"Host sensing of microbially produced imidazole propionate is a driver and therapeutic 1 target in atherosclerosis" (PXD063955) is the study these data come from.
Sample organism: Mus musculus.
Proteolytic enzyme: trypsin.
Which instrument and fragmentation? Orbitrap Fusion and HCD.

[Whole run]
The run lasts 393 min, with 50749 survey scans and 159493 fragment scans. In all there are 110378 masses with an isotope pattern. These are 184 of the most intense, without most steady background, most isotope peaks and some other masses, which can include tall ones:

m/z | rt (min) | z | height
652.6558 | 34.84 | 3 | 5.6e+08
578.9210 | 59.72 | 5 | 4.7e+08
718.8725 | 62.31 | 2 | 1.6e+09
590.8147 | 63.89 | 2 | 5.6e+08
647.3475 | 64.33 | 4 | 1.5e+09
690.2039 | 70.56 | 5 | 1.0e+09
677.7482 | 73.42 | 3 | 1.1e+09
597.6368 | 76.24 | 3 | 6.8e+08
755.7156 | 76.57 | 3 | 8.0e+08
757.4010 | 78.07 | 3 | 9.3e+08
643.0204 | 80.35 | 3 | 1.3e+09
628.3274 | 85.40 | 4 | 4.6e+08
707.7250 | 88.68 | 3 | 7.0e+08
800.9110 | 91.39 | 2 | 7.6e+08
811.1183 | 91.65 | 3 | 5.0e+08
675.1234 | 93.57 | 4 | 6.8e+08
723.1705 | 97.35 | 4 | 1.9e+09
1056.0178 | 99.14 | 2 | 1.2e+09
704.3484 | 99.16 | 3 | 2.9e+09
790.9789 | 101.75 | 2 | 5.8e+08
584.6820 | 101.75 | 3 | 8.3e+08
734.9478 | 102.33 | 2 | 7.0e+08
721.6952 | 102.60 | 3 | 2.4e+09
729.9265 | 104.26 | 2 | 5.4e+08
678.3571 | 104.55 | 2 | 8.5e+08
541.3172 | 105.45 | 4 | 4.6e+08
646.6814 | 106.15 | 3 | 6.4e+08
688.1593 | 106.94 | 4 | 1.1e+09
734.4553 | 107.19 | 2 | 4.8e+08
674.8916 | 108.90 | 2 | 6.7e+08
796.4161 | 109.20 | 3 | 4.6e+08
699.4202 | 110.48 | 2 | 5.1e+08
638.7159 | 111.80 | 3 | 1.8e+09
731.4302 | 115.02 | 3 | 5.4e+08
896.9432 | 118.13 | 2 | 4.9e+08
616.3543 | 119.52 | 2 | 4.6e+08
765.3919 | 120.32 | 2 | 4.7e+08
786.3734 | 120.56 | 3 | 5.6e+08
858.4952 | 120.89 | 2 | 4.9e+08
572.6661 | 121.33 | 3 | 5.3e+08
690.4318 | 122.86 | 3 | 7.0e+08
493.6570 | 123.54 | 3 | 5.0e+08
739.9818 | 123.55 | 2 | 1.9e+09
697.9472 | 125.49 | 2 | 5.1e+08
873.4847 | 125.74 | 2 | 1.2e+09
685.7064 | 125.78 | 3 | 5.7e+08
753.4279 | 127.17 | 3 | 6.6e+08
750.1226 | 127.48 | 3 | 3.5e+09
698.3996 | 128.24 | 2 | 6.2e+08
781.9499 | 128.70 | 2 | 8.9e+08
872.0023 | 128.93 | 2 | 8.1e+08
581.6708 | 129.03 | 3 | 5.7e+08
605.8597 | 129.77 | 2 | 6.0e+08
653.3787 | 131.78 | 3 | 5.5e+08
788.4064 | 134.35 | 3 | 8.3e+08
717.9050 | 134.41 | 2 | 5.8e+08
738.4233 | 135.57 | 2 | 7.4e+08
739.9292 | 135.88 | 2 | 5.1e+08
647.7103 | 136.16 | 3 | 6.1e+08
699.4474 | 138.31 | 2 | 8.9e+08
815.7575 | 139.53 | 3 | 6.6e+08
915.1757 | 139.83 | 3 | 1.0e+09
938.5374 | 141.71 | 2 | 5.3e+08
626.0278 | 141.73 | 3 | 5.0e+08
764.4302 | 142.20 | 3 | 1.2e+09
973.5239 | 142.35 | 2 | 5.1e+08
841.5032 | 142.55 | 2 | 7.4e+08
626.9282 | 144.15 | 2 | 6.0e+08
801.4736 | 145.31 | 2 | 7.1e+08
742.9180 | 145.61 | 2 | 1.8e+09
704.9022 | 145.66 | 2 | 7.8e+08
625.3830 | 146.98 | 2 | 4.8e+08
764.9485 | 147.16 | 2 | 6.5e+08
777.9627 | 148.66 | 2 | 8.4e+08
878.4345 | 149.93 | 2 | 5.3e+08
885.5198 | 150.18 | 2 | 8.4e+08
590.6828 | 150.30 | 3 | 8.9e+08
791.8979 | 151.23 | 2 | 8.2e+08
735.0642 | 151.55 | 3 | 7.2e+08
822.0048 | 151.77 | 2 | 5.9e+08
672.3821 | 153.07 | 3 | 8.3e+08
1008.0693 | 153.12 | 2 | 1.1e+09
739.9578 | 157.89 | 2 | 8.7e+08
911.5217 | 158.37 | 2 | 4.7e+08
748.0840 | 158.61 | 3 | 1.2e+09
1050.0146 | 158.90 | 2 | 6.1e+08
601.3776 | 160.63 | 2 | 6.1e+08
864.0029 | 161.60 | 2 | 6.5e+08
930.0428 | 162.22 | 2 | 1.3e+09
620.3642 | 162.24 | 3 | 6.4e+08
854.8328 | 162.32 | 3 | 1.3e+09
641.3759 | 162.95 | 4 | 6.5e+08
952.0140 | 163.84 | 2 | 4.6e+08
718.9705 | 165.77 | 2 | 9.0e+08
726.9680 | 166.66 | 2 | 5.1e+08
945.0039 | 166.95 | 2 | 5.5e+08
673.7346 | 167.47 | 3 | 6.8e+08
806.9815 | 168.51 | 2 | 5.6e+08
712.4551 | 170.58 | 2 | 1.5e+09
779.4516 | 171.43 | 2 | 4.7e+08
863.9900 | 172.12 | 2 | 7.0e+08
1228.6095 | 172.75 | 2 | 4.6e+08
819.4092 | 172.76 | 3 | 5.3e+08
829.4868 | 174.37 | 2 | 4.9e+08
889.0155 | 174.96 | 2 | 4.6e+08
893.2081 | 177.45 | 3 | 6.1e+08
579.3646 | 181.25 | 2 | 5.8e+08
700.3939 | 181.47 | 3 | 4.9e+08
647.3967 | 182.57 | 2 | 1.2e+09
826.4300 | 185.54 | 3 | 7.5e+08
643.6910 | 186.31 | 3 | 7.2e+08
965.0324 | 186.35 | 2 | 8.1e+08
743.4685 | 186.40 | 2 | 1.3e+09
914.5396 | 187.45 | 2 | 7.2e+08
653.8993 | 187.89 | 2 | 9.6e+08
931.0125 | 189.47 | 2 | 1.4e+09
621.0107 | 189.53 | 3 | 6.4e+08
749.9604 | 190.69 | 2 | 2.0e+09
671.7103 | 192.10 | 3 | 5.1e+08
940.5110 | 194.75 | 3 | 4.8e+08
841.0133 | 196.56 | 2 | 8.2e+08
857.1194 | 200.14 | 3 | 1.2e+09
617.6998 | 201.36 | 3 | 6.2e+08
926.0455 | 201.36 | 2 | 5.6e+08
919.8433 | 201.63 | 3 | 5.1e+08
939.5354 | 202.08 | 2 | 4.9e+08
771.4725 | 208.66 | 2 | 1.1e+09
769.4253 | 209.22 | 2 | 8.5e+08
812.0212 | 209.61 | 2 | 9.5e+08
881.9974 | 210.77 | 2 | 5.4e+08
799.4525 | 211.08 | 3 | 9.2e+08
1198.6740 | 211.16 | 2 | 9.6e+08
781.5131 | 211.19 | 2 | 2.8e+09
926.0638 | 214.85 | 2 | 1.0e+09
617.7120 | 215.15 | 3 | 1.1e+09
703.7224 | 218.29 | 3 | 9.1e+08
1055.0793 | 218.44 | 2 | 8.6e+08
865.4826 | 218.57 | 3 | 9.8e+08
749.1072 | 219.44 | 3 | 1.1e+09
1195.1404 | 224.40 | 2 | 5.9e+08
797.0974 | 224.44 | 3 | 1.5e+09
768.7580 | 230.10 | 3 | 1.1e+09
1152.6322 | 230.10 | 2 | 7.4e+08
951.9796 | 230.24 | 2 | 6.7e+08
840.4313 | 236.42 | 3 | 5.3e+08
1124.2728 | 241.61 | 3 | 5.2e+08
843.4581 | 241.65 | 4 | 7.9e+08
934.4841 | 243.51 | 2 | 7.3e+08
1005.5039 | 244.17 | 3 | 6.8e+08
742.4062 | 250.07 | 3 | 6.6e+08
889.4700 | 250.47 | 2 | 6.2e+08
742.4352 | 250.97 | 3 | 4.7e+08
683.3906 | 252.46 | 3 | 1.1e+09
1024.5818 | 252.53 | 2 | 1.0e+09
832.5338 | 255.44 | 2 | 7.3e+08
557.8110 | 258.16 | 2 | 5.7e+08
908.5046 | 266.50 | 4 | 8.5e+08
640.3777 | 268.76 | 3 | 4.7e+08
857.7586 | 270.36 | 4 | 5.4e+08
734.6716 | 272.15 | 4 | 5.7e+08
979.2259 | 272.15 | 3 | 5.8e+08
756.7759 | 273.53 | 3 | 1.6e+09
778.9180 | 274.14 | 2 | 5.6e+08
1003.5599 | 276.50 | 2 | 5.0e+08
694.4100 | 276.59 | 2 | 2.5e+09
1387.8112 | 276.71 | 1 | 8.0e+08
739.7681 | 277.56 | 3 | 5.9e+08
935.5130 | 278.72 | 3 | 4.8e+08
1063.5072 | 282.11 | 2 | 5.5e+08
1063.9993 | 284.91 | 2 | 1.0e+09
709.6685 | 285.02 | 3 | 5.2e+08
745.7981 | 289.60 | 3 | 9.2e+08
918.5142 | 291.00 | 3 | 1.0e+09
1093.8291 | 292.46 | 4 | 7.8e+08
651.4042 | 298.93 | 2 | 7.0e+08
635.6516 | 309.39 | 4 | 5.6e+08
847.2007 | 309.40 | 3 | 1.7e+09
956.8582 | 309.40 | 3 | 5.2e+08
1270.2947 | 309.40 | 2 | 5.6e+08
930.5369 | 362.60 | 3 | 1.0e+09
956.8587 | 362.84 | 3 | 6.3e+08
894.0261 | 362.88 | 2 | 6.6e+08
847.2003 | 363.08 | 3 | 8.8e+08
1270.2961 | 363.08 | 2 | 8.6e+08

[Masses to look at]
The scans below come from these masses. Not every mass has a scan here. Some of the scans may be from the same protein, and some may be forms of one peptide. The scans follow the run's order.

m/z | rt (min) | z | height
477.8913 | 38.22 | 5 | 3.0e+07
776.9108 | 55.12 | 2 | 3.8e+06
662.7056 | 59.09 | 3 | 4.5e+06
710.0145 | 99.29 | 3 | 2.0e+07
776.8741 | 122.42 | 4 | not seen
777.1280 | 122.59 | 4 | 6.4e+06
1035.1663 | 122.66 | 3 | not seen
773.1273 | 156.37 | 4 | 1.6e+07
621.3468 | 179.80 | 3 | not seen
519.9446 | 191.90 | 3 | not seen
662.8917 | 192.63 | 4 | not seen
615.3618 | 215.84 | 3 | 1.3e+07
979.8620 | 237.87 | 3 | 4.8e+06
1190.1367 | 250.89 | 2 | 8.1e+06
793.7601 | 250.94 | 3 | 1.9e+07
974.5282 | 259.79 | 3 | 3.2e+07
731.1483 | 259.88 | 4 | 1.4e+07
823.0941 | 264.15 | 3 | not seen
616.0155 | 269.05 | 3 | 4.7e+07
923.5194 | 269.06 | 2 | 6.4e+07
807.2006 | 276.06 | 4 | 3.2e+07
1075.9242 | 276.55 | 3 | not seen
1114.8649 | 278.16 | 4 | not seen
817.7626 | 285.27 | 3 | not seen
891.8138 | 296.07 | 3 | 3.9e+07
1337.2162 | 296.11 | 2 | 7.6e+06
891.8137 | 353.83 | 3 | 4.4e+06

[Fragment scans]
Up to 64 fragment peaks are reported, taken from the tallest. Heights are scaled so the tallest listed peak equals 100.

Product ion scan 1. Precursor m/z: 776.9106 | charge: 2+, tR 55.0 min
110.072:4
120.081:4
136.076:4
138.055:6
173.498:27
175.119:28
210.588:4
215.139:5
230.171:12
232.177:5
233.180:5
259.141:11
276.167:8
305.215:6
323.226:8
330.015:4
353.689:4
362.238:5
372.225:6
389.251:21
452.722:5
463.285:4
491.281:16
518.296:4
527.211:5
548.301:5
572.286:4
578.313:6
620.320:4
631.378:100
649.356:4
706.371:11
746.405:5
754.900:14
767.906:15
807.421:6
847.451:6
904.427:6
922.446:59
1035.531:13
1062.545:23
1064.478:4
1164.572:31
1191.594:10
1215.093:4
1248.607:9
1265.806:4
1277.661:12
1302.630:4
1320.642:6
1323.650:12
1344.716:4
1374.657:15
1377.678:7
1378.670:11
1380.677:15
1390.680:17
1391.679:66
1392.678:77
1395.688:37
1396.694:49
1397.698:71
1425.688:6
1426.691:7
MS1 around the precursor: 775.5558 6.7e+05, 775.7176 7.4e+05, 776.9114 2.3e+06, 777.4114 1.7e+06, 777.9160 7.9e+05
Candidate: (+304.21)-GESQTDIEITR, 0.99
Annotation: 175.12 y1 | 215.14 internal IT | 259.14 y2-NH3 | 276.17 y2 | 305.22 intact tag | 362.24 b1 | 372.23 y3-NH3 | 389.25 y3 | 463.29 a2 | 491.28 b2 | 518.30 y4 | 578.31 b3 | 631.38 y5 | 706.37 b4 | 746.41 y6 | 767.91 prec-H2O 2+ | 807.42 b5 | 847.45 y7 | 904.43 b6-H2O | 922.45 b6 | 1035.53 b7 | 1062.55 y9 | 1164.57 b8 | 1191.59 y10 | 1277.66 b9

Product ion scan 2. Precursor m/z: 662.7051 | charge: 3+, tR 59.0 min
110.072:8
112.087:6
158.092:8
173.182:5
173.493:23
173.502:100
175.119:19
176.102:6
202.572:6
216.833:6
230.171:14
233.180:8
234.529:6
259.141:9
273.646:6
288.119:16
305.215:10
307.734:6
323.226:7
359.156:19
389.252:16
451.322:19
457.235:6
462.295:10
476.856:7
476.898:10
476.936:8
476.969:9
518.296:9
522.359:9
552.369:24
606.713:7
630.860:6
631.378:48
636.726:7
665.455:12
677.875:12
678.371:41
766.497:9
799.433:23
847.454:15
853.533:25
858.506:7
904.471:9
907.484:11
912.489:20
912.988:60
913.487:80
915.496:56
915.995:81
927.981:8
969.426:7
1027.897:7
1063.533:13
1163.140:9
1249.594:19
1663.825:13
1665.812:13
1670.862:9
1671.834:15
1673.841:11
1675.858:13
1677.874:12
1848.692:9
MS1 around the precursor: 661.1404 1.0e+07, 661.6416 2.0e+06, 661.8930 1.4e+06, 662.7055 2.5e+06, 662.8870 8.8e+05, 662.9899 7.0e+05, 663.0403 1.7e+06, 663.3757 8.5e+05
Against scan 1, the neutral mass is about 433.29 Da heavier. The peaks in common include scan 1's y1, y3, y4, y5 and y7.
Candidate: (+304.21)-K(+304.21)GESQ(+0.98)TDIEITR, 0.98
Annotation: 112.09 imm R-NH3 | 158.09 y1-NH3 | 175.12 y1 | 259.14 y2-NH3 | 305.22 intact tag | 389.25 y3 | 462.30 b3 2+ | 518.30 y4 | 631.38 y5 | 678.37 b7 2+ | 799.43 b9 2+ | 847.45 y7 | 1063.53 y9 | 1249.59 y11

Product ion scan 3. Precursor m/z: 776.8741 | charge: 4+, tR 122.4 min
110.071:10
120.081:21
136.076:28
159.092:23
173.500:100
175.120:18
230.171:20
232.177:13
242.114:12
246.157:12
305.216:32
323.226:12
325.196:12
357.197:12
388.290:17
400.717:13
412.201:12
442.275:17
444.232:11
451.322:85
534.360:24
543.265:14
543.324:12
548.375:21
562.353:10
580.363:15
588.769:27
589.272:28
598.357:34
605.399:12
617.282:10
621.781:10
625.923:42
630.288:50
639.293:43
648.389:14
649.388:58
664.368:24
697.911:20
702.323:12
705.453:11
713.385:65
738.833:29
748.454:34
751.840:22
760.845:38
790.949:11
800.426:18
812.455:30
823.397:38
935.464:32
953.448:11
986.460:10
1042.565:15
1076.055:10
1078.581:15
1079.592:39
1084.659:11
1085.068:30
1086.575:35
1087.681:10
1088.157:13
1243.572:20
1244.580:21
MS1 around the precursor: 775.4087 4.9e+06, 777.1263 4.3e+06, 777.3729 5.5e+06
Candidate: (+304.21)-HTQESC(+57.02)ETWGVN(+0.98)GETGTLVDM(+15.99)K(+304.21), 0.90
Annotation: 110.07 imm H | 159.09 imm W | 305.22 intact tag | 325.20 y3-CH4SO 2+ | 357.20 y3 2+ | 400.72 b4 2+ | 442.28 b1 | 444.23 b5 2+ | 451.32 y1 | 534.36 y2-CH4SO | 543.32 b2 | 588.77 b7 2+ | 589.27 b7 2+ 13C | 598.36 y2 | 630.29 b8-H2O 2+ | 639.29 b8 2+ | 649.39 y3-CH4SO | 713.39 y3 | 748.45 y4-CH4SO | 751.84 b10-H2O 2+ | 760.85 b10 2+ | 800.43 b4 | 812.46 y4

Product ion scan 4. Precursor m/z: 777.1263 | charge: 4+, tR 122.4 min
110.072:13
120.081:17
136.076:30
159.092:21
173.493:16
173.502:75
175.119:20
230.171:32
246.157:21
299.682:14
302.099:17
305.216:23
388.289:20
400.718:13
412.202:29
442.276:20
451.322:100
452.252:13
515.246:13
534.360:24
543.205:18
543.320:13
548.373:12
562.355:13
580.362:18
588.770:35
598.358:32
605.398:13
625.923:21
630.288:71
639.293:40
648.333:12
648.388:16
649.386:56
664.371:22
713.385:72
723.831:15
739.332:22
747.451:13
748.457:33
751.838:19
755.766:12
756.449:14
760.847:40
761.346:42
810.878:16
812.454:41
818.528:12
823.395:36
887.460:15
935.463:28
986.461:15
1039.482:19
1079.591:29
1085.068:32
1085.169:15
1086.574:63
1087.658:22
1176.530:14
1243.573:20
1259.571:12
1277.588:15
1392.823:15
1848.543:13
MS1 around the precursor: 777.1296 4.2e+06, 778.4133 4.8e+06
Candidate: (+304.21)-HTQESC(+57.02)ETWGVN(+0.98)GETGTLVDM(+15.99)K(+304.21) at M+1, 0.85
Annotation: 110.07 imm H | 159.09 imm W | 299.68 y2 2+ | 302.10 internal N(+0.98)GE | 305.22 intact tag | 400.72 b4 2+ | 442.28 b1 | 451.32 y1 | 515.25 b6-H2O 2+ | 534.36 y2-CH4SO | 543.32 b2 | 588.77 b7 2+ | 598.36 y2 | 630.29 b8-H2O 2+ | 639.29 b8 2+ | 649.39 y3-CH4SO | 713.39 y3 | 748.46 y4-CH4SO | 751.84 b10-H2O 2+ | 760.85 b10 2+ | 761.35 b10 2+ 13C | 812.45 y4 | 887.46 b5 | 1176.53 b7 | 1259.57 b8-H2O | 1277.59 b8

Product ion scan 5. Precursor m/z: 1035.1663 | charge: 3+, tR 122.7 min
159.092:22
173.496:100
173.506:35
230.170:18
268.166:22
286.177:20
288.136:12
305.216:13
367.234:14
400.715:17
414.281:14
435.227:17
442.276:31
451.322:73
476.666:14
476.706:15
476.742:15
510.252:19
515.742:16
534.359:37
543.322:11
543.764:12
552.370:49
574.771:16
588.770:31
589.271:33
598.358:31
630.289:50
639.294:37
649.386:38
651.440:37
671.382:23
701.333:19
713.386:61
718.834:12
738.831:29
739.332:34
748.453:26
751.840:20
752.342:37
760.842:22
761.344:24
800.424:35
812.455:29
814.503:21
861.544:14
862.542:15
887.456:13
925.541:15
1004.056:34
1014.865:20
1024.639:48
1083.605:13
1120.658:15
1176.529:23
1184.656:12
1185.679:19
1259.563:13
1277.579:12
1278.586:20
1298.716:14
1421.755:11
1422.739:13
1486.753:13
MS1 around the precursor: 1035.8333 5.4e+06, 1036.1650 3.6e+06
Compared with scan 3, this peptide measures about 0.99 Da lighter. The peaks in common include that scan's b4 2+, b7 2+, b8 2+, b10 2+, y1, y2, y3 and y4.
Candidate: (+304.21)-HTQESC(+57.02)ETWGVNGETGTLVDM(+15.99)K(+304.21), 0.99
Annotation: 159.09 imm W | 288.14 internal TW | 305.22 intact tag | 400.72 b4 2+ | 414.28 a1 | 435.23 b5-H2O 2+ | 442.28 b1 | 451.32 y1 | 534.36 y2-CH4SO | 543.32 b2 | 588.77 b7 2+ | 589.27 b7 2+ 13C | 598.36 y2 | 630.29 b8-H2O 2+ | 639.29 b8 2+ | 649.39 y3-CH4SO | 671.38 b3 | 713.39 y3 | 748.45 y4-CH4SO | 751.84 b10-H2O 2+ | 752.34 b10-H2O 2+ 13C | 760.84 b10 2+ | 761.34 b10 2+ 13C | 800.42 b4 | 812.46 y4 | 861.54 y5-CH4SO | 862.54 y5-CH4SO 13C | 887.46 b5 | 925.54 y5 | 1083.61 y7 | 1120.66 y8-CH4SO | 1176.53 b7 | 1184.66 y8 | 1259.56 b8-H2O | 1277.58 b8

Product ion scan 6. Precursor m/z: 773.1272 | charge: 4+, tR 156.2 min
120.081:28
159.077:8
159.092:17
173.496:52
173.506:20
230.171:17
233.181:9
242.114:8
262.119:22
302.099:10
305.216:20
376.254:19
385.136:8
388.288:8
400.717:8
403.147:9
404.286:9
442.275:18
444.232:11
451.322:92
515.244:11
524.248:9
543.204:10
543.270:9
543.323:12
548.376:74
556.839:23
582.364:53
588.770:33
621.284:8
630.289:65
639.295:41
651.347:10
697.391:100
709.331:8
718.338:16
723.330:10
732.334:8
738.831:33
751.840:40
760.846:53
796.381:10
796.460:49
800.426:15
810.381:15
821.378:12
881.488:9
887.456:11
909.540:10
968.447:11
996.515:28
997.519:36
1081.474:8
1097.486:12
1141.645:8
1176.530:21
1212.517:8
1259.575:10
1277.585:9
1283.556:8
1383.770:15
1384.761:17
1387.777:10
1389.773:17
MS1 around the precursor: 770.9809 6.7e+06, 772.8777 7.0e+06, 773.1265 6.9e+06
Candidate: (+304.21)-HTQESC(+57.02)ETWGVN(+0.98)GETGTLVDMK(+304.21) at M+1, 0.85
Annotation: 159.08 internal TG | 159.09 imm W | 302.10 internal N(+0.98)GE | 305.22 intact tag | 400.72 b4 2+ | 403.15 internal N(+0.98)GET | 442.28 b1 | 444.23 b5 2+ | 451.32 y1 | 515.24 b6-H2O 2+ | 524.25 b6 2+ | 543.32 b2 | 582.36 y2 | 588.77 b7 2+ | 630.29 b8-H2O 2+ | 639.30 b8 2+ | 697.39 y3 | 723.33 b9-H2O 2+ | 732.33 b9 2+ | 751.84 b10-H2O 2+ | 760.85 b10 2+ | 796.46 y4 | 800.43 b4 | 810.38 b11 2+ | 887.46 b5 | 909.54 y5 | 1081.47 b17-H2O 2+ | 1176.53 b7 | 1259.58 b8-H2O | 1277.59 b8

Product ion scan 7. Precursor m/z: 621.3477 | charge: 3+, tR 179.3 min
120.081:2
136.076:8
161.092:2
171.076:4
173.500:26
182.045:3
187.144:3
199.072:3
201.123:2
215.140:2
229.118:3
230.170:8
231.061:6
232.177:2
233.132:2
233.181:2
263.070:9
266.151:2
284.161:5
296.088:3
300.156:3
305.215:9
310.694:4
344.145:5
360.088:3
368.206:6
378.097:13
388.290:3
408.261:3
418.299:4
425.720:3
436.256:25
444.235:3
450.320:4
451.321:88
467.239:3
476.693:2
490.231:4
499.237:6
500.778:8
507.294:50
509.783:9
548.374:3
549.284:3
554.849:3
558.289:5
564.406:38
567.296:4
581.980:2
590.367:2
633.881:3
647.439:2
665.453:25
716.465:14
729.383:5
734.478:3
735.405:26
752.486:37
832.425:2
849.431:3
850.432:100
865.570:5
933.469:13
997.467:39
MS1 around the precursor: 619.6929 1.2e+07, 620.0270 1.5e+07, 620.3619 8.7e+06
Candidate: (+304.21)-MALDDM(+15.99)ISTLK(+304.21), 0.99
Annotation: 187.14 internal TL-CO | 201.12 internal IS | 215.14 internal TL | 229.12 internal LD | 231.06 internal DD | 263.07 internal DM(+15.99) | 300.16 internal ALD | 305.22 intact tag | 344.15 internal LDD | 378.10 internal DDM(+15.99) | 408.26 a1 | 436.26 b1 | 451.32 y1 | 507.29 b2 | 564.41 y2 | 647.44 y3-H2O | 665.45 y3 | 734.48 y4-H2O | 735.41 b4 | 752.49 y4 | 832.43 b5-H2O | 850.43 b5 | 865.57 y5 | 933.47 b6-CH4SO | 997.47 b6

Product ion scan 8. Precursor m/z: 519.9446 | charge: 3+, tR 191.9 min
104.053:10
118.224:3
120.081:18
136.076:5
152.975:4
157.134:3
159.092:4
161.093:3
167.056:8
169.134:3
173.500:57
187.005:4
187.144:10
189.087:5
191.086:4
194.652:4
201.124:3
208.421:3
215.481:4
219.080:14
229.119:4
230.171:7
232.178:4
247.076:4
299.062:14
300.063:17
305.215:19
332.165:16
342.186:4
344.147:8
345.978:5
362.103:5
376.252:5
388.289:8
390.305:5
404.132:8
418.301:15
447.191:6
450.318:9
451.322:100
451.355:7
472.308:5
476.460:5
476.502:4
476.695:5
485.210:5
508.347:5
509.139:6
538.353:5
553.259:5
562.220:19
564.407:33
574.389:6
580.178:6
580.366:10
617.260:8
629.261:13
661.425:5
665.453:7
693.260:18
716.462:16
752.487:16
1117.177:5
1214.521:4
Against scan 7, the neutral mass is about 304.21 Da lighter. Recurring here: scan 7's y1, y2, y3 and y4. Moved by the same mass: that scan's b6 to 693.26.
Candidate: M(+15.99)ALDDMISTLK(+304.21), 0.99
Annotation: 104.05 imm M | 191.09 a2 | 219.08 b2 | 305.22 intact tag | 332.17 b3 | 344.15 internal LDD | 362.10 internal DDM | 447.19 b4 | 451.32 y1 | 562.22 b5 | 564.41 y2 | 629.26 b6-CH4SO | 665.45 y3 | 693.26 b6 | 752.49 y4

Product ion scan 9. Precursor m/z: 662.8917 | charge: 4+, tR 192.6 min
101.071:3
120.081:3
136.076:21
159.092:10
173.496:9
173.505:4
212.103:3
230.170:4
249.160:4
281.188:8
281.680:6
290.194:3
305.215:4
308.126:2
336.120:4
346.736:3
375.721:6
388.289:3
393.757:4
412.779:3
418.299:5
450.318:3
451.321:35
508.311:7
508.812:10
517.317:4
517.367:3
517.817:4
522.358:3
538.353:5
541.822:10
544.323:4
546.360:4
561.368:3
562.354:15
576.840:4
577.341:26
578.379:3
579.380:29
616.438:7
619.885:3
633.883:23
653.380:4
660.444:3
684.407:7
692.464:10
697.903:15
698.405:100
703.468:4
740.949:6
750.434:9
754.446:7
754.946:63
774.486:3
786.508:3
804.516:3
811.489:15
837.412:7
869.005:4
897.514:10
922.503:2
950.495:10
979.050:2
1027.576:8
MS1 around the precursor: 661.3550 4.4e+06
Candidate: (+304.21)-SK(+304.21)EEALELIN(+0.98)GYIQK(+304.21), 0.98
Annotation: 101.07 imm Q | 136.08 imm Y | 281.68 y2-NH3 2+ | 290.19 y2 2+ | 305.22 intact tag | 336.12 internal N(+0.98)GY | 346.74 y3 2+ | 412.78 b2 2+ | 451.32 y1 | 541.82 b4 2+ | 561.37 y2-H2O | 562.35 y2-NH3 | 577.34 b5 2+ | 579.38 y2 | 633.88 b6 2+ | 692.46 y3 | 698.41 b7 2+ | 754.95 b8 2+ | 811.49 b9 2+ | 869.01 b10 2+ | 897.51 b11 2+ | 979.05 b12 2+ | 1027.58 y6

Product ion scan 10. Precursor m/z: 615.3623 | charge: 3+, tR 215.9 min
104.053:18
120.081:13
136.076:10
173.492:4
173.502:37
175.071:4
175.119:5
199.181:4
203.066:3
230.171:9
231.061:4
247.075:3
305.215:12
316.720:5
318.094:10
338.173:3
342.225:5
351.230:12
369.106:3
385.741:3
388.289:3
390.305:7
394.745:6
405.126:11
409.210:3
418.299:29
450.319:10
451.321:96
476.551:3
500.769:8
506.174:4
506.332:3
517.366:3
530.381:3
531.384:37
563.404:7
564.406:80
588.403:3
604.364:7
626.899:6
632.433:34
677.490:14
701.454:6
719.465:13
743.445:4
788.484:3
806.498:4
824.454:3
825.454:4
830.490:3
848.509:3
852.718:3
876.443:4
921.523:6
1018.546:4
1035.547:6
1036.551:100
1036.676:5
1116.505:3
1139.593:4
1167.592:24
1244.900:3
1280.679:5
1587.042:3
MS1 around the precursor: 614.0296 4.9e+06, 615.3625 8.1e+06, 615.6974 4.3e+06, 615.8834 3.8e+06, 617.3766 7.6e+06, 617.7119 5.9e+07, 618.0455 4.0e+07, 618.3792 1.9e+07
Candidate: (+304.21)-ILTSSDDMLIK(+304.21), 0.99
Annotation: 104.05 imm M | 175.07 internal SS | 203.07 internal SD | 231.06 internal DD | 247.08 internal DM | 305.22 intact tag | 318.09 internal SDD | 390.31 a1 | 405.13 internal SSDD | 418.30 b1 | 451.32 y1 | 531.38 b2 | 564.41 y2 | 632.43 b3 | 677.49 y3 | 701.45 b4-H2O | 719.47 b4 | 788.48 b5-H2O | 806.50 b5 | 921.52 b6 | 1018.55 b7-H2O | 1036.55 b7 | 1139.59 a8 | 1167.59 b8 | 1280.68 b9

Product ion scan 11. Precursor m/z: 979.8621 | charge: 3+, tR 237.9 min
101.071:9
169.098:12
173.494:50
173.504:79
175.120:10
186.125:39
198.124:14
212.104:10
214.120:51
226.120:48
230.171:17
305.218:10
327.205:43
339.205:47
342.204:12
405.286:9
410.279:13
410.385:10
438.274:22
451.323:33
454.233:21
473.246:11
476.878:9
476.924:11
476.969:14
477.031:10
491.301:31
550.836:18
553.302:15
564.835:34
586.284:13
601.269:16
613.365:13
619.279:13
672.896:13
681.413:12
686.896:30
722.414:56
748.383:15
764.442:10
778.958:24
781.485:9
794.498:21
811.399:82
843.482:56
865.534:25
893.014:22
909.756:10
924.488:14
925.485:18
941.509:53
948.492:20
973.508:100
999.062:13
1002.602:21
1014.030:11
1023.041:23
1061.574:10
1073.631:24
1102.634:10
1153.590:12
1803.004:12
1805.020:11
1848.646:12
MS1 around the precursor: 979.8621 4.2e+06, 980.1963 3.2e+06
Candidate: NVLLDPQLVPGGGASEM(+15.99)AVAHALTEK(+304.21), 0.60; else NVLLDPQLVP(+15.99)GGGASEMAVAHALTEK(+304.21), 0.30
Annotation under the best match: 101.07 imm Q | 186.13 a2 | 212.10 internal PGG | 214.12 b2 | 305.22 intact tag | 327.21 b3 | 339.21 internal PQL | 342.20 internal LLD | 438.27 internal PQLV | 451.32 y1 | 454.23 internal LDPQ | 613.37 y9-H2O 2+ | 681.41 y3 | 794.50 y4 | 865.53 y5 | 941.51 y17-CH4SO 2+ | 973.51 y17 2+ | 1002.60 y6 | 1014.03 y18-H2O 2+ | 1023.04 y18 2+ | 1073.63 y7

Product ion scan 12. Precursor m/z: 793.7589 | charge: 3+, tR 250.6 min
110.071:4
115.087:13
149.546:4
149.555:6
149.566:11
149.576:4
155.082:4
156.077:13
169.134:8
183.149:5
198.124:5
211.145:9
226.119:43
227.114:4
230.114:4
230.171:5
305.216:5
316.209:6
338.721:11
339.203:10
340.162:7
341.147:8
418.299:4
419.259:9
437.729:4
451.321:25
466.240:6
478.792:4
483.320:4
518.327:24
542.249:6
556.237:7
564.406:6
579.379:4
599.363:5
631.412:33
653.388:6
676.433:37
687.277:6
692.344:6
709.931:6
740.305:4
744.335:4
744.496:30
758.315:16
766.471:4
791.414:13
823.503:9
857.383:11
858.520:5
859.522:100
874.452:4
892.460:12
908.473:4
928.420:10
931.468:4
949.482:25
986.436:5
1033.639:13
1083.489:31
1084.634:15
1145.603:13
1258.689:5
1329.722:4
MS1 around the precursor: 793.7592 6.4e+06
Candidate: (+304.21)-NVLLDPQLVPGGGASEMAVAH, 0.99
Annotation: 110.07 imm H | 156.08 y1 | 227.11 y2 | 305.22 intact tag | 339.20 internal PQL | 340.16 internal PGGGA | 341.15 internal DPQ | 419.26 b1 | 518.33 b2 | 542.25 y12 2+ | 631.41 b3 | 744.34 y7 | 744.50 b4 | 859.52 b5 | 986.44 y11 | 1083.49 y12 | 1084.63 b7

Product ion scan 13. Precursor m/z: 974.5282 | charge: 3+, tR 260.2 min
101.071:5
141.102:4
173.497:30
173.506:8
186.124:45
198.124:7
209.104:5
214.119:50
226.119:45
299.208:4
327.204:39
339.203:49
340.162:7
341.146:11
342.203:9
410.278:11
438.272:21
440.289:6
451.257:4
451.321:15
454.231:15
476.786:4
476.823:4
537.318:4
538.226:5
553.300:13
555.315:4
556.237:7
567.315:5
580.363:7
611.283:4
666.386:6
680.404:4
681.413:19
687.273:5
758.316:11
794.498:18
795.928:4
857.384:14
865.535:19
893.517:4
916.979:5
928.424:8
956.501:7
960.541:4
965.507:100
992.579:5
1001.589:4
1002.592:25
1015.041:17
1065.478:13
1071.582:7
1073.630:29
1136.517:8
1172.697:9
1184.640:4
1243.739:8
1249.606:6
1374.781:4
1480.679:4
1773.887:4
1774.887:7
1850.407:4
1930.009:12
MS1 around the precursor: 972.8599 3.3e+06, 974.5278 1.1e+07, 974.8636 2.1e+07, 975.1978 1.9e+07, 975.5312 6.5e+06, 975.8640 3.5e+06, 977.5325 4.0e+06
Candidate: NVLLDPQLVPGGGASEMAVAHALTEK(+304.21), 0.99
Annotation: 101.07 imm Q | 186.12 a2 | 198.12 internal PQ-CO | 209.10 internal AH | 214.12 b2 | 226.12 internal PQ | 299.21 a3 | 327.20 b3 | 339.20 internal PQL | 340.16 internal PGGGA | 341.15 internal DPQ | 342.20 internal LLD | 438.27 internal PQLV | 440.29 b4 | 451.32 y1 | 454.23 internal LDPQ | 537.32 y7 2+ | 555.32 b5 | 580.36 y2 | 681.41 y3 | 794.50 y4 | 795.93 y12 2+ | 865.54 y5 | 893.52 b8 | 916.98 y16 2+ | 956.50 y17-H2O 2+ | 965.51 y17 2+ | 992.58 b9 | 1002.59 y6 | 1015.04 y18 2+ | 1071.58 y19 2+ | 1073.63 y7 | 1172.70 y8 | 1243.74 y9 | 1374.78 y10 | 1930.01 y17

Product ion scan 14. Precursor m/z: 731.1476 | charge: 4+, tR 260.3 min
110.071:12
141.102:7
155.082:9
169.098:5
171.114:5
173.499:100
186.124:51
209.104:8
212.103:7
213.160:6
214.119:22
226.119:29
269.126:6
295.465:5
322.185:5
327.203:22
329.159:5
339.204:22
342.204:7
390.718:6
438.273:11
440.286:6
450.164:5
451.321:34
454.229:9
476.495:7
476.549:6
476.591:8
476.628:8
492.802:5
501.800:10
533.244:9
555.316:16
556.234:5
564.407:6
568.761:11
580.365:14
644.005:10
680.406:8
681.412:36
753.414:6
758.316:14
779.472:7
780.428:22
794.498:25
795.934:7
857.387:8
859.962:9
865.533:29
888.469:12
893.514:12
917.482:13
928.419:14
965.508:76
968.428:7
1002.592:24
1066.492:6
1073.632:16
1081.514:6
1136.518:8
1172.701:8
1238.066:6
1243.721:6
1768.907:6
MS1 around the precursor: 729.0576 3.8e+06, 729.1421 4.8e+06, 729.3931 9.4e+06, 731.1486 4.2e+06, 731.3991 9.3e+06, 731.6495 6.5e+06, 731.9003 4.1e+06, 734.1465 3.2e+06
The same neutral mass as scan 13, at another charge and at about the same time. The peaks in common include scan 13's y3, y4, y5, y6, y7, y8, y12 2+ and y17 2+.
Candidate: NVLLDPQLVPGGGASEMAVAHALTEK(+304.21), 0.99
Annotation: 110.07 imm H | 155.08 internal PG | 171.11 internal AV | 186.12 a2 | 209.10 internal AH | 212.10 internal PGG | 213.16 internal VL | 214.12 b2 | 226.12 internal PQ | 269.13 internal PGGG | 322.19 internal HAL | 327.20 b3 | 339.20 internal PQL | 342.20 internal LLD | 438.27 internal PQLV | 440.29 b4 | 451.32 y1 | 454.23 internal LDPQ | 501.80 y6 2+ | 555.32 b5 | 580.37 y2 | 644.01 y17 3+ | 681.41 y3 | 780.43 b7 | 794.50 y4 | 795.93 y12 2+ | 859.96 y14 2+ | 865.53 y5 | 888.47 y15 2+ | 893.51 b8 | 965.51 y17 2+ | 1002.59 y6 | 1073.63 y7 | 1172.70 y8

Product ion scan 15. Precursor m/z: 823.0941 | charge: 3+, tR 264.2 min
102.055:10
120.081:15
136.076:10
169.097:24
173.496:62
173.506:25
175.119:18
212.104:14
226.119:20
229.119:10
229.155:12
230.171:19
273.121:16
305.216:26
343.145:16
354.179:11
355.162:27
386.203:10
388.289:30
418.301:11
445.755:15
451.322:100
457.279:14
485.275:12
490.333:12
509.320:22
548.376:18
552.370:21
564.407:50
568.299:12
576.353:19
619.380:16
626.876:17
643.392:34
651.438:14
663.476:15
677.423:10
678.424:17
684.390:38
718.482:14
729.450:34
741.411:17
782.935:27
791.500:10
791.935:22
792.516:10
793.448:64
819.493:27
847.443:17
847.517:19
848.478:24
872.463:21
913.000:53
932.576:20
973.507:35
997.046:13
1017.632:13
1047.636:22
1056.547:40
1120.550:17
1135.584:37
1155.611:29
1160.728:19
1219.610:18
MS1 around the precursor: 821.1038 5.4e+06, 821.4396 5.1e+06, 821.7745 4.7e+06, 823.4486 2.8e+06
Candidate: (+304.21)-M(+15.99)LLDPMGGIVM(+15.99)TNDGNAILR, 0.90
Annotation: 175.12 y1 | 305.22 intact tag | 643.39 y6 | 678.42 b3 | 729.45 b4-CH4SO | 793.45 b4 | 872.46 y8 | 973.51 y9 | 1056.55 y10-CH4SO | 1120.55 y10 | 1135.58 b8 | 1155.61 y11-CH4SO | 1219.61 y11

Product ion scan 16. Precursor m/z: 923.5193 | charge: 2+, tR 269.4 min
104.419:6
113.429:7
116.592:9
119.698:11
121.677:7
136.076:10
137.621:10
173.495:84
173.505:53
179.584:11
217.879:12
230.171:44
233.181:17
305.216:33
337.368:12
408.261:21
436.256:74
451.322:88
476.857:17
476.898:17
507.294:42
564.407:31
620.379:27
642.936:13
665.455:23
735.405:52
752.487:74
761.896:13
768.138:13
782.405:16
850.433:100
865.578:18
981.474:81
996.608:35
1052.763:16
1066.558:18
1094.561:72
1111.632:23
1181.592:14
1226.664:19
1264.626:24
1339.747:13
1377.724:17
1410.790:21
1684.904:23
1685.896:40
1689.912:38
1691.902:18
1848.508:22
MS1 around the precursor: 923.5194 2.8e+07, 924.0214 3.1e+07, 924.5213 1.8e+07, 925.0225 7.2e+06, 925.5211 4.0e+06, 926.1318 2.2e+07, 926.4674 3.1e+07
Relative to scan 7, the neutral mass is about 16.00 Da lighter. Recurring here: that scan's b2, b4, b5, y1, y2, y3, y4 and y5. Shifted by that mass: scan 7's b6 to 981.47.
Candidate: (+304.21)-MALDDMISTLK(+304.21), 0.99
Annotation: 305.22 intact tag | 408.26 a1 | 436.26 b1 | 451.32 y1 | 507.29 b2 | 564.41 y2 | 620.38 b3 | 665.46 y3 | 735.41 b4 | 752.49 y4 | 850.43 b5 | 865.58 y5 | 981.47 b6 | 996.61 y6 | 1066.56 a7 | 1094.56 b7 | 1111.63 y7 | 1181.59 b8 | 1226.66 y8 | 1264.63 b9-H2O | 1339.75 y9 | 1377.72 b10-H2O | 1410.79 y10

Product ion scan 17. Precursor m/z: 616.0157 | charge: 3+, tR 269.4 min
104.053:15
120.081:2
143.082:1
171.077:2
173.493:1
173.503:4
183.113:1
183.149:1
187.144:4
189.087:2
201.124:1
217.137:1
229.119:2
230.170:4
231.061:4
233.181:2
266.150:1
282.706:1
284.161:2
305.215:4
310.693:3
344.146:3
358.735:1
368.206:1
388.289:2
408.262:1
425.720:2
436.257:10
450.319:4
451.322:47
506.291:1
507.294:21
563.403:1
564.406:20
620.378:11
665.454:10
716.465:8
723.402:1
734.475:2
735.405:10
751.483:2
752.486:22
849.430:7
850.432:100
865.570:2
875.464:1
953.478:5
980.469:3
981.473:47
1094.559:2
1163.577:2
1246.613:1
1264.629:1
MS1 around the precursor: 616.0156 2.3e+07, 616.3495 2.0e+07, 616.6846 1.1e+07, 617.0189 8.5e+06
The same neutral mass as scan 16, in a different charge state and at about the same time. Shared peaks include scan 16's b5, b6, b7, y1, y2, y3, y4 and y5.
Candidate: (+304.21)-MALDDMISTLK(+304.21), 0.99
Annotation: 104.05 imm M | 171.08 internal ST-H2O | 183.11 internal IS-H2O | 189.09 internal ST | 201.12 internal IS | 229.12 internal LD | 231.06 internal DD | 282.71 y2 2+ | 305.22 intact tag | 344.15 internal LDD | 408.26 a1 | 436.26 b1 | 451.32 y1 | 507.29 b2 | 564.41 y2 | 620.38 b3 | 665.45 y3 | 734.48 y4-H2O | 735.41 b4 | 752.49 y4 | 850.43 b5 | 865.57 y5 | 953.48 a6 | 981.47 b6 | 1094.56 b7 | 1163.58 b8-H2O | 1264.63 b9-H2O

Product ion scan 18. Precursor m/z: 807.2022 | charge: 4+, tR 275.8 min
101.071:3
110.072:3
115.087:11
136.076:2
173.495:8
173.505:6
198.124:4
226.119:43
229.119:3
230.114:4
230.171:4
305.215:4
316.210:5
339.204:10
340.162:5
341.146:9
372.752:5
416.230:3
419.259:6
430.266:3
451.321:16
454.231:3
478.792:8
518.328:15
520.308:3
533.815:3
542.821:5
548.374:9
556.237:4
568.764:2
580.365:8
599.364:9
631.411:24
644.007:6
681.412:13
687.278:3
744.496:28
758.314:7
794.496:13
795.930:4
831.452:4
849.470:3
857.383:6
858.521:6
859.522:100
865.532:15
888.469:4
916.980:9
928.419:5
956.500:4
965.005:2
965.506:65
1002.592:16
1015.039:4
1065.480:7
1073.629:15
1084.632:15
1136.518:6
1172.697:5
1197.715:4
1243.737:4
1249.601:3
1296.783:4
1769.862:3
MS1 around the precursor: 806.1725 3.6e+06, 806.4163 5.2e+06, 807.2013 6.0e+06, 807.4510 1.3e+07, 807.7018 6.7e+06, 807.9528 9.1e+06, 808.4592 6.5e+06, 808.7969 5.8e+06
Relative to scan 13, this peptide measures about 304.22 Da heavier. Shared peaks include scan 13's y6, y7, y8, y9, y12 2+, y16 2+, y17 2+ and y18 2+. Moved by the same mass: scan 13's b2 to 518.33, b3 to 631.41, b4 to 744.50, b5 to 859.52, b8 to 1197.72.
Candidate: (+304.21)-NVLLDPQLVPGGGASEMAVAHALTEK(+304.21), 0.99
Annotation: 101.07 imm Q | 110.07 imm H | 198.12 internal PQ-CO | 226.12 internal PQ | 229.12 internal LD | 305.22 intact tag | 339.20 internal PQL | 340.16 internal PGGGA | 341.15 internal DPQ | 419.26 b1 | 451.32 y1 | 454.23 internal LDPQ | 518.33 b2 | 580.37 y2 | 631.41 b3 | 644.01 y17 3+ | 681.41 y3 | 744.50 b4 | 794.50 y4 | 795.93 y12 2+ | 831.45 y13 2+ | 859.52 b5 | 865.53 y5 | 888.47 y15 2+ | 916.98 y16 2+ | 956.50 y17-H2O 2+ | 965.51 y17 2+ | 1002.59 y6 | 1015.04 y18 2+ | 1073.63 y7 | 1084.63 b7 | 1172.70 y8 | 1197.72 b8 | 1243.74 y9 | 1296.78 b9

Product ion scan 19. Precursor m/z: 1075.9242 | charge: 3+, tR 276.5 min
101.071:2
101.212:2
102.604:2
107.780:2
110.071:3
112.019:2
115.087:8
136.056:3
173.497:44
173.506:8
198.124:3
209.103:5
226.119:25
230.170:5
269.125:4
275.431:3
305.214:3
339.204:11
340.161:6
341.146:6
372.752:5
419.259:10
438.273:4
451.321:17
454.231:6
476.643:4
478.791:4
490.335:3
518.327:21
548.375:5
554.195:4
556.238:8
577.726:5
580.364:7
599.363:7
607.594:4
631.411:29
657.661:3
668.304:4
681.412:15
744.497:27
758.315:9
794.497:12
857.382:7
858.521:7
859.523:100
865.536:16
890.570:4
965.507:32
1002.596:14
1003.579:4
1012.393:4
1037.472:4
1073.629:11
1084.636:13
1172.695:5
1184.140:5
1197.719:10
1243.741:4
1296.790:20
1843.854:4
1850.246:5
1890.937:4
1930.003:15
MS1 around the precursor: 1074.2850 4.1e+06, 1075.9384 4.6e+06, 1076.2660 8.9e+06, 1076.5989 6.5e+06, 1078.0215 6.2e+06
The same neutral mass as scan 18, at another charge. Shared peaks include that scan's y3, y4, y5, y6, y7, y8, y9 and y17 2+.
Candidate: (+304.21)-NVLLDPQLVPGGGASEMAVAHALTEK(+304.21), 0.90
Annotation: 101.07 imm Q | 110.07 imm H | 198.12 internal PQ-CO | 209.10 internal AH | 226.12 internal PQ | 269.13 internal PGGG | 305.21 intact tag | 339.20 internal PQL | 340.16 internal PGGGA | 341.15 internal DPQ | 419.26 b1 | 438.27 internal PQLV | 451.32 y1 | 454.23 internal LDPQ | 490.34 a2 | 518.33 b2 | 580.36 y2 | 631.41 b3 | 681.41 y3 | 744.50 b4 | 794.50 y4 | 859.52 b5 | 865.54 y5 | 965.51 y17 2+ | 1002.60 y6 | 1073.63 y7 | 1084.64 b7 | 1172.70 y8 | 1184.14 y21 2+ | 1197.72 b8 | 1243.74 y9 | 1296.79 b9 | 1930.00 y17

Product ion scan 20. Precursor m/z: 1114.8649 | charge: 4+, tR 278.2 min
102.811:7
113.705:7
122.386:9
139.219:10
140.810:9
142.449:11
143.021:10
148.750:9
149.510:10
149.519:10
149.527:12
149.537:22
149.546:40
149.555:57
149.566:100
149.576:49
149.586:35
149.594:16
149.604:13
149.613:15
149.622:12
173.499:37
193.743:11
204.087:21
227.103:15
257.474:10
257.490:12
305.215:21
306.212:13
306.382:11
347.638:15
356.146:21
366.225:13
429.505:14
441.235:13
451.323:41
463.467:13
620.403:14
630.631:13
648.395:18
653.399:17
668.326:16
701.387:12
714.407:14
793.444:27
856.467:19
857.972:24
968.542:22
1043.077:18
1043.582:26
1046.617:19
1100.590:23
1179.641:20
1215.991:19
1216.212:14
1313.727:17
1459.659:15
Candidate: unknown

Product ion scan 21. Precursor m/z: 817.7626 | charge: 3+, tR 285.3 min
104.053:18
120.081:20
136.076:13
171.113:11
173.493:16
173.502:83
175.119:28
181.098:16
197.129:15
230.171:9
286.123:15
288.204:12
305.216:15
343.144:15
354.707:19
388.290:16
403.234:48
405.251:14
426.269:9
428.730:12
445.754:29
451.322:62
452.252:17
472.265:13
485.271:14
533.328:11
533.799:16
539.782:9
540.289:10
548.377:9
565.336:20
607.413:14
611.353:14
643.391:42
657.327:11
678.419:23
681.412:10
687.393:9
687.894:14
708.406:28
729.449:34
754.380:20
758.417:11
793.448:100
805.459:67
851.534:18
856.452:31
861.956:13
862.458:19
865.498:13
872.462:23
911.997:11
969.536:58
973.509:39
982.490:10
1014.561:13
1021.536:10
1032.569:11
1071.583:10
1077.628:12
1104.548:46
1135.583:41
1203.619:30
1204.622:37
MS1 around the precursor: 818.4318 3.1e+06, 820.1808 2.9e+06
Against scan 15, this peptide measures about 15.99 Da lighter. The peaks in common include that scan's b3, b4, b8, y1, y6, y8 and y9. Moved by the same mass: scan 15's y10 to 1104.55, y11 to 1203.62.
Candidate: (+304.21)-M(+15.99)LLDPMGGIVMTNDGNAILR, 0.99
Annotation: 104.05 imm M | 175.12 y1 | 286.12 internal PMG | 288.20 y2 | 305.22 intact tag | 343.14 internal PMGG | 452.25 b1 | 565.34 b2 | 643.39 y6 | 678.42 b3 | 729.45 b4-CH4SO | 758.42 y7 | 793.45 b4 | 872.46 y8 | 973.51 y9 | 1014.56 b7-CH4SO | 1021.54 b6 | 1071.58 b8-CH4SO | 1104.55 y10 | 1135.58 b8 | 1203.62 y11 | 1204.62 y11 13C

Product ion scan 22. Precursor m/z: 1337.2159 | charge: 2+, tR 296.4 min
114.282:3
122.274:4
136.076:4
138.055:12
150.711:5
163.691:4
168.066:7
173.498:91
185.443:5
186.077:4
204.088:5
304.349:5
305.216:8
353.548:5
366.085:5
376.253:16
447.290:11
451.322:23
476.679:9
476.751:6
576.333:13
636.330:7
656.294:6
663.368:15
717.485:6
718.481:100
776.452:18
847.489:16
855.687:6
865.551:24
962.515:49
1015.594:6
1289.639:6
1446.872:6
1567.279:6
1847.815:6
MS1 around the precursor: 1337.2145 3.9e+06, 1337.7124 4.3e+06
Candidate: (+304.21)-AAESLADPTEYENLFPGLK(+304.21), 0.99
Annotation: 136.08 imm Y | 305.22 intact tag | 376.25 b1 | 447.29 b2 | 451.32 y1 | 576.33 b3 | 663.37 b4 | 718.48 y4 | 776.45 b5 | 847.49 b6 | 865.55 y5 | 962.52 b7

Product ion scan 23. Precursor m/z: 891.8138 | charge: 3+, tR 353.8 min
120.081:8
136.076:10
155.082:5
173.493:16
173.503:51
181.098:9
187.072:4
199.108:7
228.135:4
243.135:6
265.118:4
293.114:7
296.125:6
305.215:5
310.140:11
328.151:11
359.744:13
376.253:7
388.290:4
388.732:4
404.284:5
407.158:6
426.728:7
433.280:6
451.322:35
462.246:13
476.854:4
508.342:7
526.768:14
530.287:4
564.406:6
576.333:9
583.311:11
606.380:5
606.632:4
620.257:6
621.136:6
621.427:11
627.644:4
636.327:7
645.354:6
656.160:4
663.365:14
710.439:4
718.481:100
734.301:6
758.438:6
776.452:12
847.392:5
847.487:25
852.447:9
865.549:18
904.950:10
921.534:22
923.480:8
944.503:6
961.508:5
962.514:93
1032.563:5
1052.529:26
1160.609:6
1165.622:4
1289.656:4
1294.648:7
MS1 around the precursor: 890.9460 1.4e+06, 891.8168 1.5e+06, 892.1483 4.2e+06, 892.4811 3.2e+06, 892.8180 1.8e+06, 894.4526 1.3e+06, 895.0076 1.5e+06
Same neutral mass as scan 22, at another charge, but 57 min later. Shared peaks include scan 22's b3, b4, b5, b6, b7, y1, y4 and y5.
Candidate: (+304.21)-AAESLADPTEYENLFPGLK(+304.21), 0.99
Annotation: 120.08 imm F | 136.08 imm Y | 155.08 internal PG | 181.10 internal PT-H2O | 187.07 internal AD | 199.11 internal PT | 228.14 internal NL | 265.12 internal EY-CO | 293.11 internal EY | 305.22 intact tag | 310.14 internal PTE-H2O | 328.15 internal PTE | 359.74 y4 2+ | 376.25 b1 | 407.16 internal YEN | 433.28 y5 2+ | 451.32 y1 | 564.41 y2 | 576.33 b3 | 620.26 internal PTEYE | 621.43 y3 | 645.35 b4-H2O | 663.37 b4 | 718.48 y4 | 734.30 internal PTEYEN | 758.44 b5-H2O | 776.45 b5 | 847.49 b6 | 865.55 y5 | 944.50 b7-H2O | 962.51 b7 | 1160.61 b9 | 1289.66 b10
Apparently also in the isolation window: (+304.21)-VTTMDAELEFAIQPNTTGK(+304.21) [z=3] - 508.34 y2 | 606.38 b3 | 710.44 y4 | 852.45 b5 | 921.53 y6 | 923.48 b6 | 1052.53 b7 | 1294.65 b9

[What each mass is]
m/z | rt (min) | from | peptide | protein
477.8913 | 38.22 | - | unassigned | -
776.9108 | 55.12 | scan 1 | (+304.21)-GESQTDIEITR | Cct3
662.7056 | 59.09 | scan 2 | (+304.21)-K(+304.21)GESQ(+0.98)TDIEITR | Cct3
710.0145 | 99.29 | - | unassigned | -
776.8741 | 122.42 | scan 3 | (+304.21)-HTQESC(+57.02)ETWGVN(+0.98)GETGTLVDM(+15.99)K(+304.21) | Cct3
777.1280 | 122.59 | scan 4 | (+304.21)-HTQESC(+57.02)ETWGVN(+0.98)GETGTLVDM(+15.99)K(+304.21) at M+1 | Cct3
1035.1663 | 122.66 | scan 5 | (+304.21)-HTQESC(+57.02)ETWGVNGETGTLVDM(+15.99)K(+304.21) | Cct3
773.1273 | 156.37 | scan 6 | (+304.21)-HTQESC(+57.02)ETWGVN(+0.98)GETGTLVDMK(+304.21) at M+1 | Cct3
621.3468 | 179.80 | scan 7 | (+304.21)-MALDDM(+15.99)ISTLK(+304.21) | Cct3
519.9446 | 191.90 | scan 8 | M(+15.99)ALDDMISTLK(+304.21) | Cct3
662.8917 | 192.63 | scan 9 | (+304.21)-SK(+304.21)EEALELIN(+0.98)GYIQK(+304.21) | Pin1
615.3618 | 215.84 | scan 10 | (+304.21)-ILTSSDDMLIK(+304.21) | Copb2
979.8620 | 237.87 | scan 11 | NVLLDPQLVPGGGASEM(+15.99)AVAHALTEK(+304.21) (site uncertain) | Cct3
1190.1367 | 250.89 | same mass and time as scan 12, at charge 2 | (+304.21)-NVLLDPQLVPGGGASEMAVAH | Cct3
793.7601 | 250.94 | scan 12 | (+304.21)-NVLLDPQLVPGGGASEMAVAH | Cct3
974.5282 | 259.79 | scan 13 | NVLLDPQLVPGGGASEMAVAHALTEK(+304.21) | Cct3
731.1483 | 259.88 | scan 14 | NVLLDPQLVPGGGASEMAVAHALTEK(+304.21) | Cct3
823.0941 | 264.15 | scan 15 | (+304.21)-M(+15.99)LLDPMGGIVM(+15.99)TNDGNAILR | Cct3
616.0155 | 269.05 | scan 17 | (+304.21)-MALDDMISTLK(+304.21) | Cct3
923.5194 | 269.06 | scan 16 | (+304.21)-MALDDMISTLK(+304.21) | Cct3
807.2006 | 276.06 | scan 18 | (+304.21)-NVLLDPQLVPGGGASEMAVAHALTEK(+304.21) | Cct3
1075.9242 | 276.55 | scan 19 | (+304.21)-NVLLDPQLVPGGGASEMAVAHALTEK(+304.21) | Cct3
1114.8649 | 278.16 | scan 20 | unassigned | -
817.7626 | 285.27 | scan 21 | (+304.21)-M(+15.99)LLDPMGGIVMTNDGNAILR | Cct3
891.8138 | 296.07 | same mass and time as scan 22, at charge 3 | (+304.21)-AAESLADPTEYENLFPGLK(+304.21) | Copb2
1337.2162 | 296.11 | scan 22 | (+304.21)-AAESLADPTEYENLFPGLK(+304.21) | Copb2
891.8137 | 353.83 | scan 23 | (+304.21)-AAESLADPTEYENLFPGLK(+304.21) | Copb2

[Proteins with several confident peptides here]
- Scans 1, 2, 3, 4, 5, 6, 7, 8, 11, 12, 13, 14, 15, 16, 17, 18, 19 and 21: 7 peptides of T-complex protein 1 subunit gamma (Cct3, P80318). These scans cover residues 49-68, 128-138, 249-260, 400-425 and 470-491 of its 545 residues.
- Scans 10, 22 and 23: 2 peptides of Coatomer subunit beta' (Copb2, O55029). These scans cover residues 114-124 and 784-802 of its 905 residues.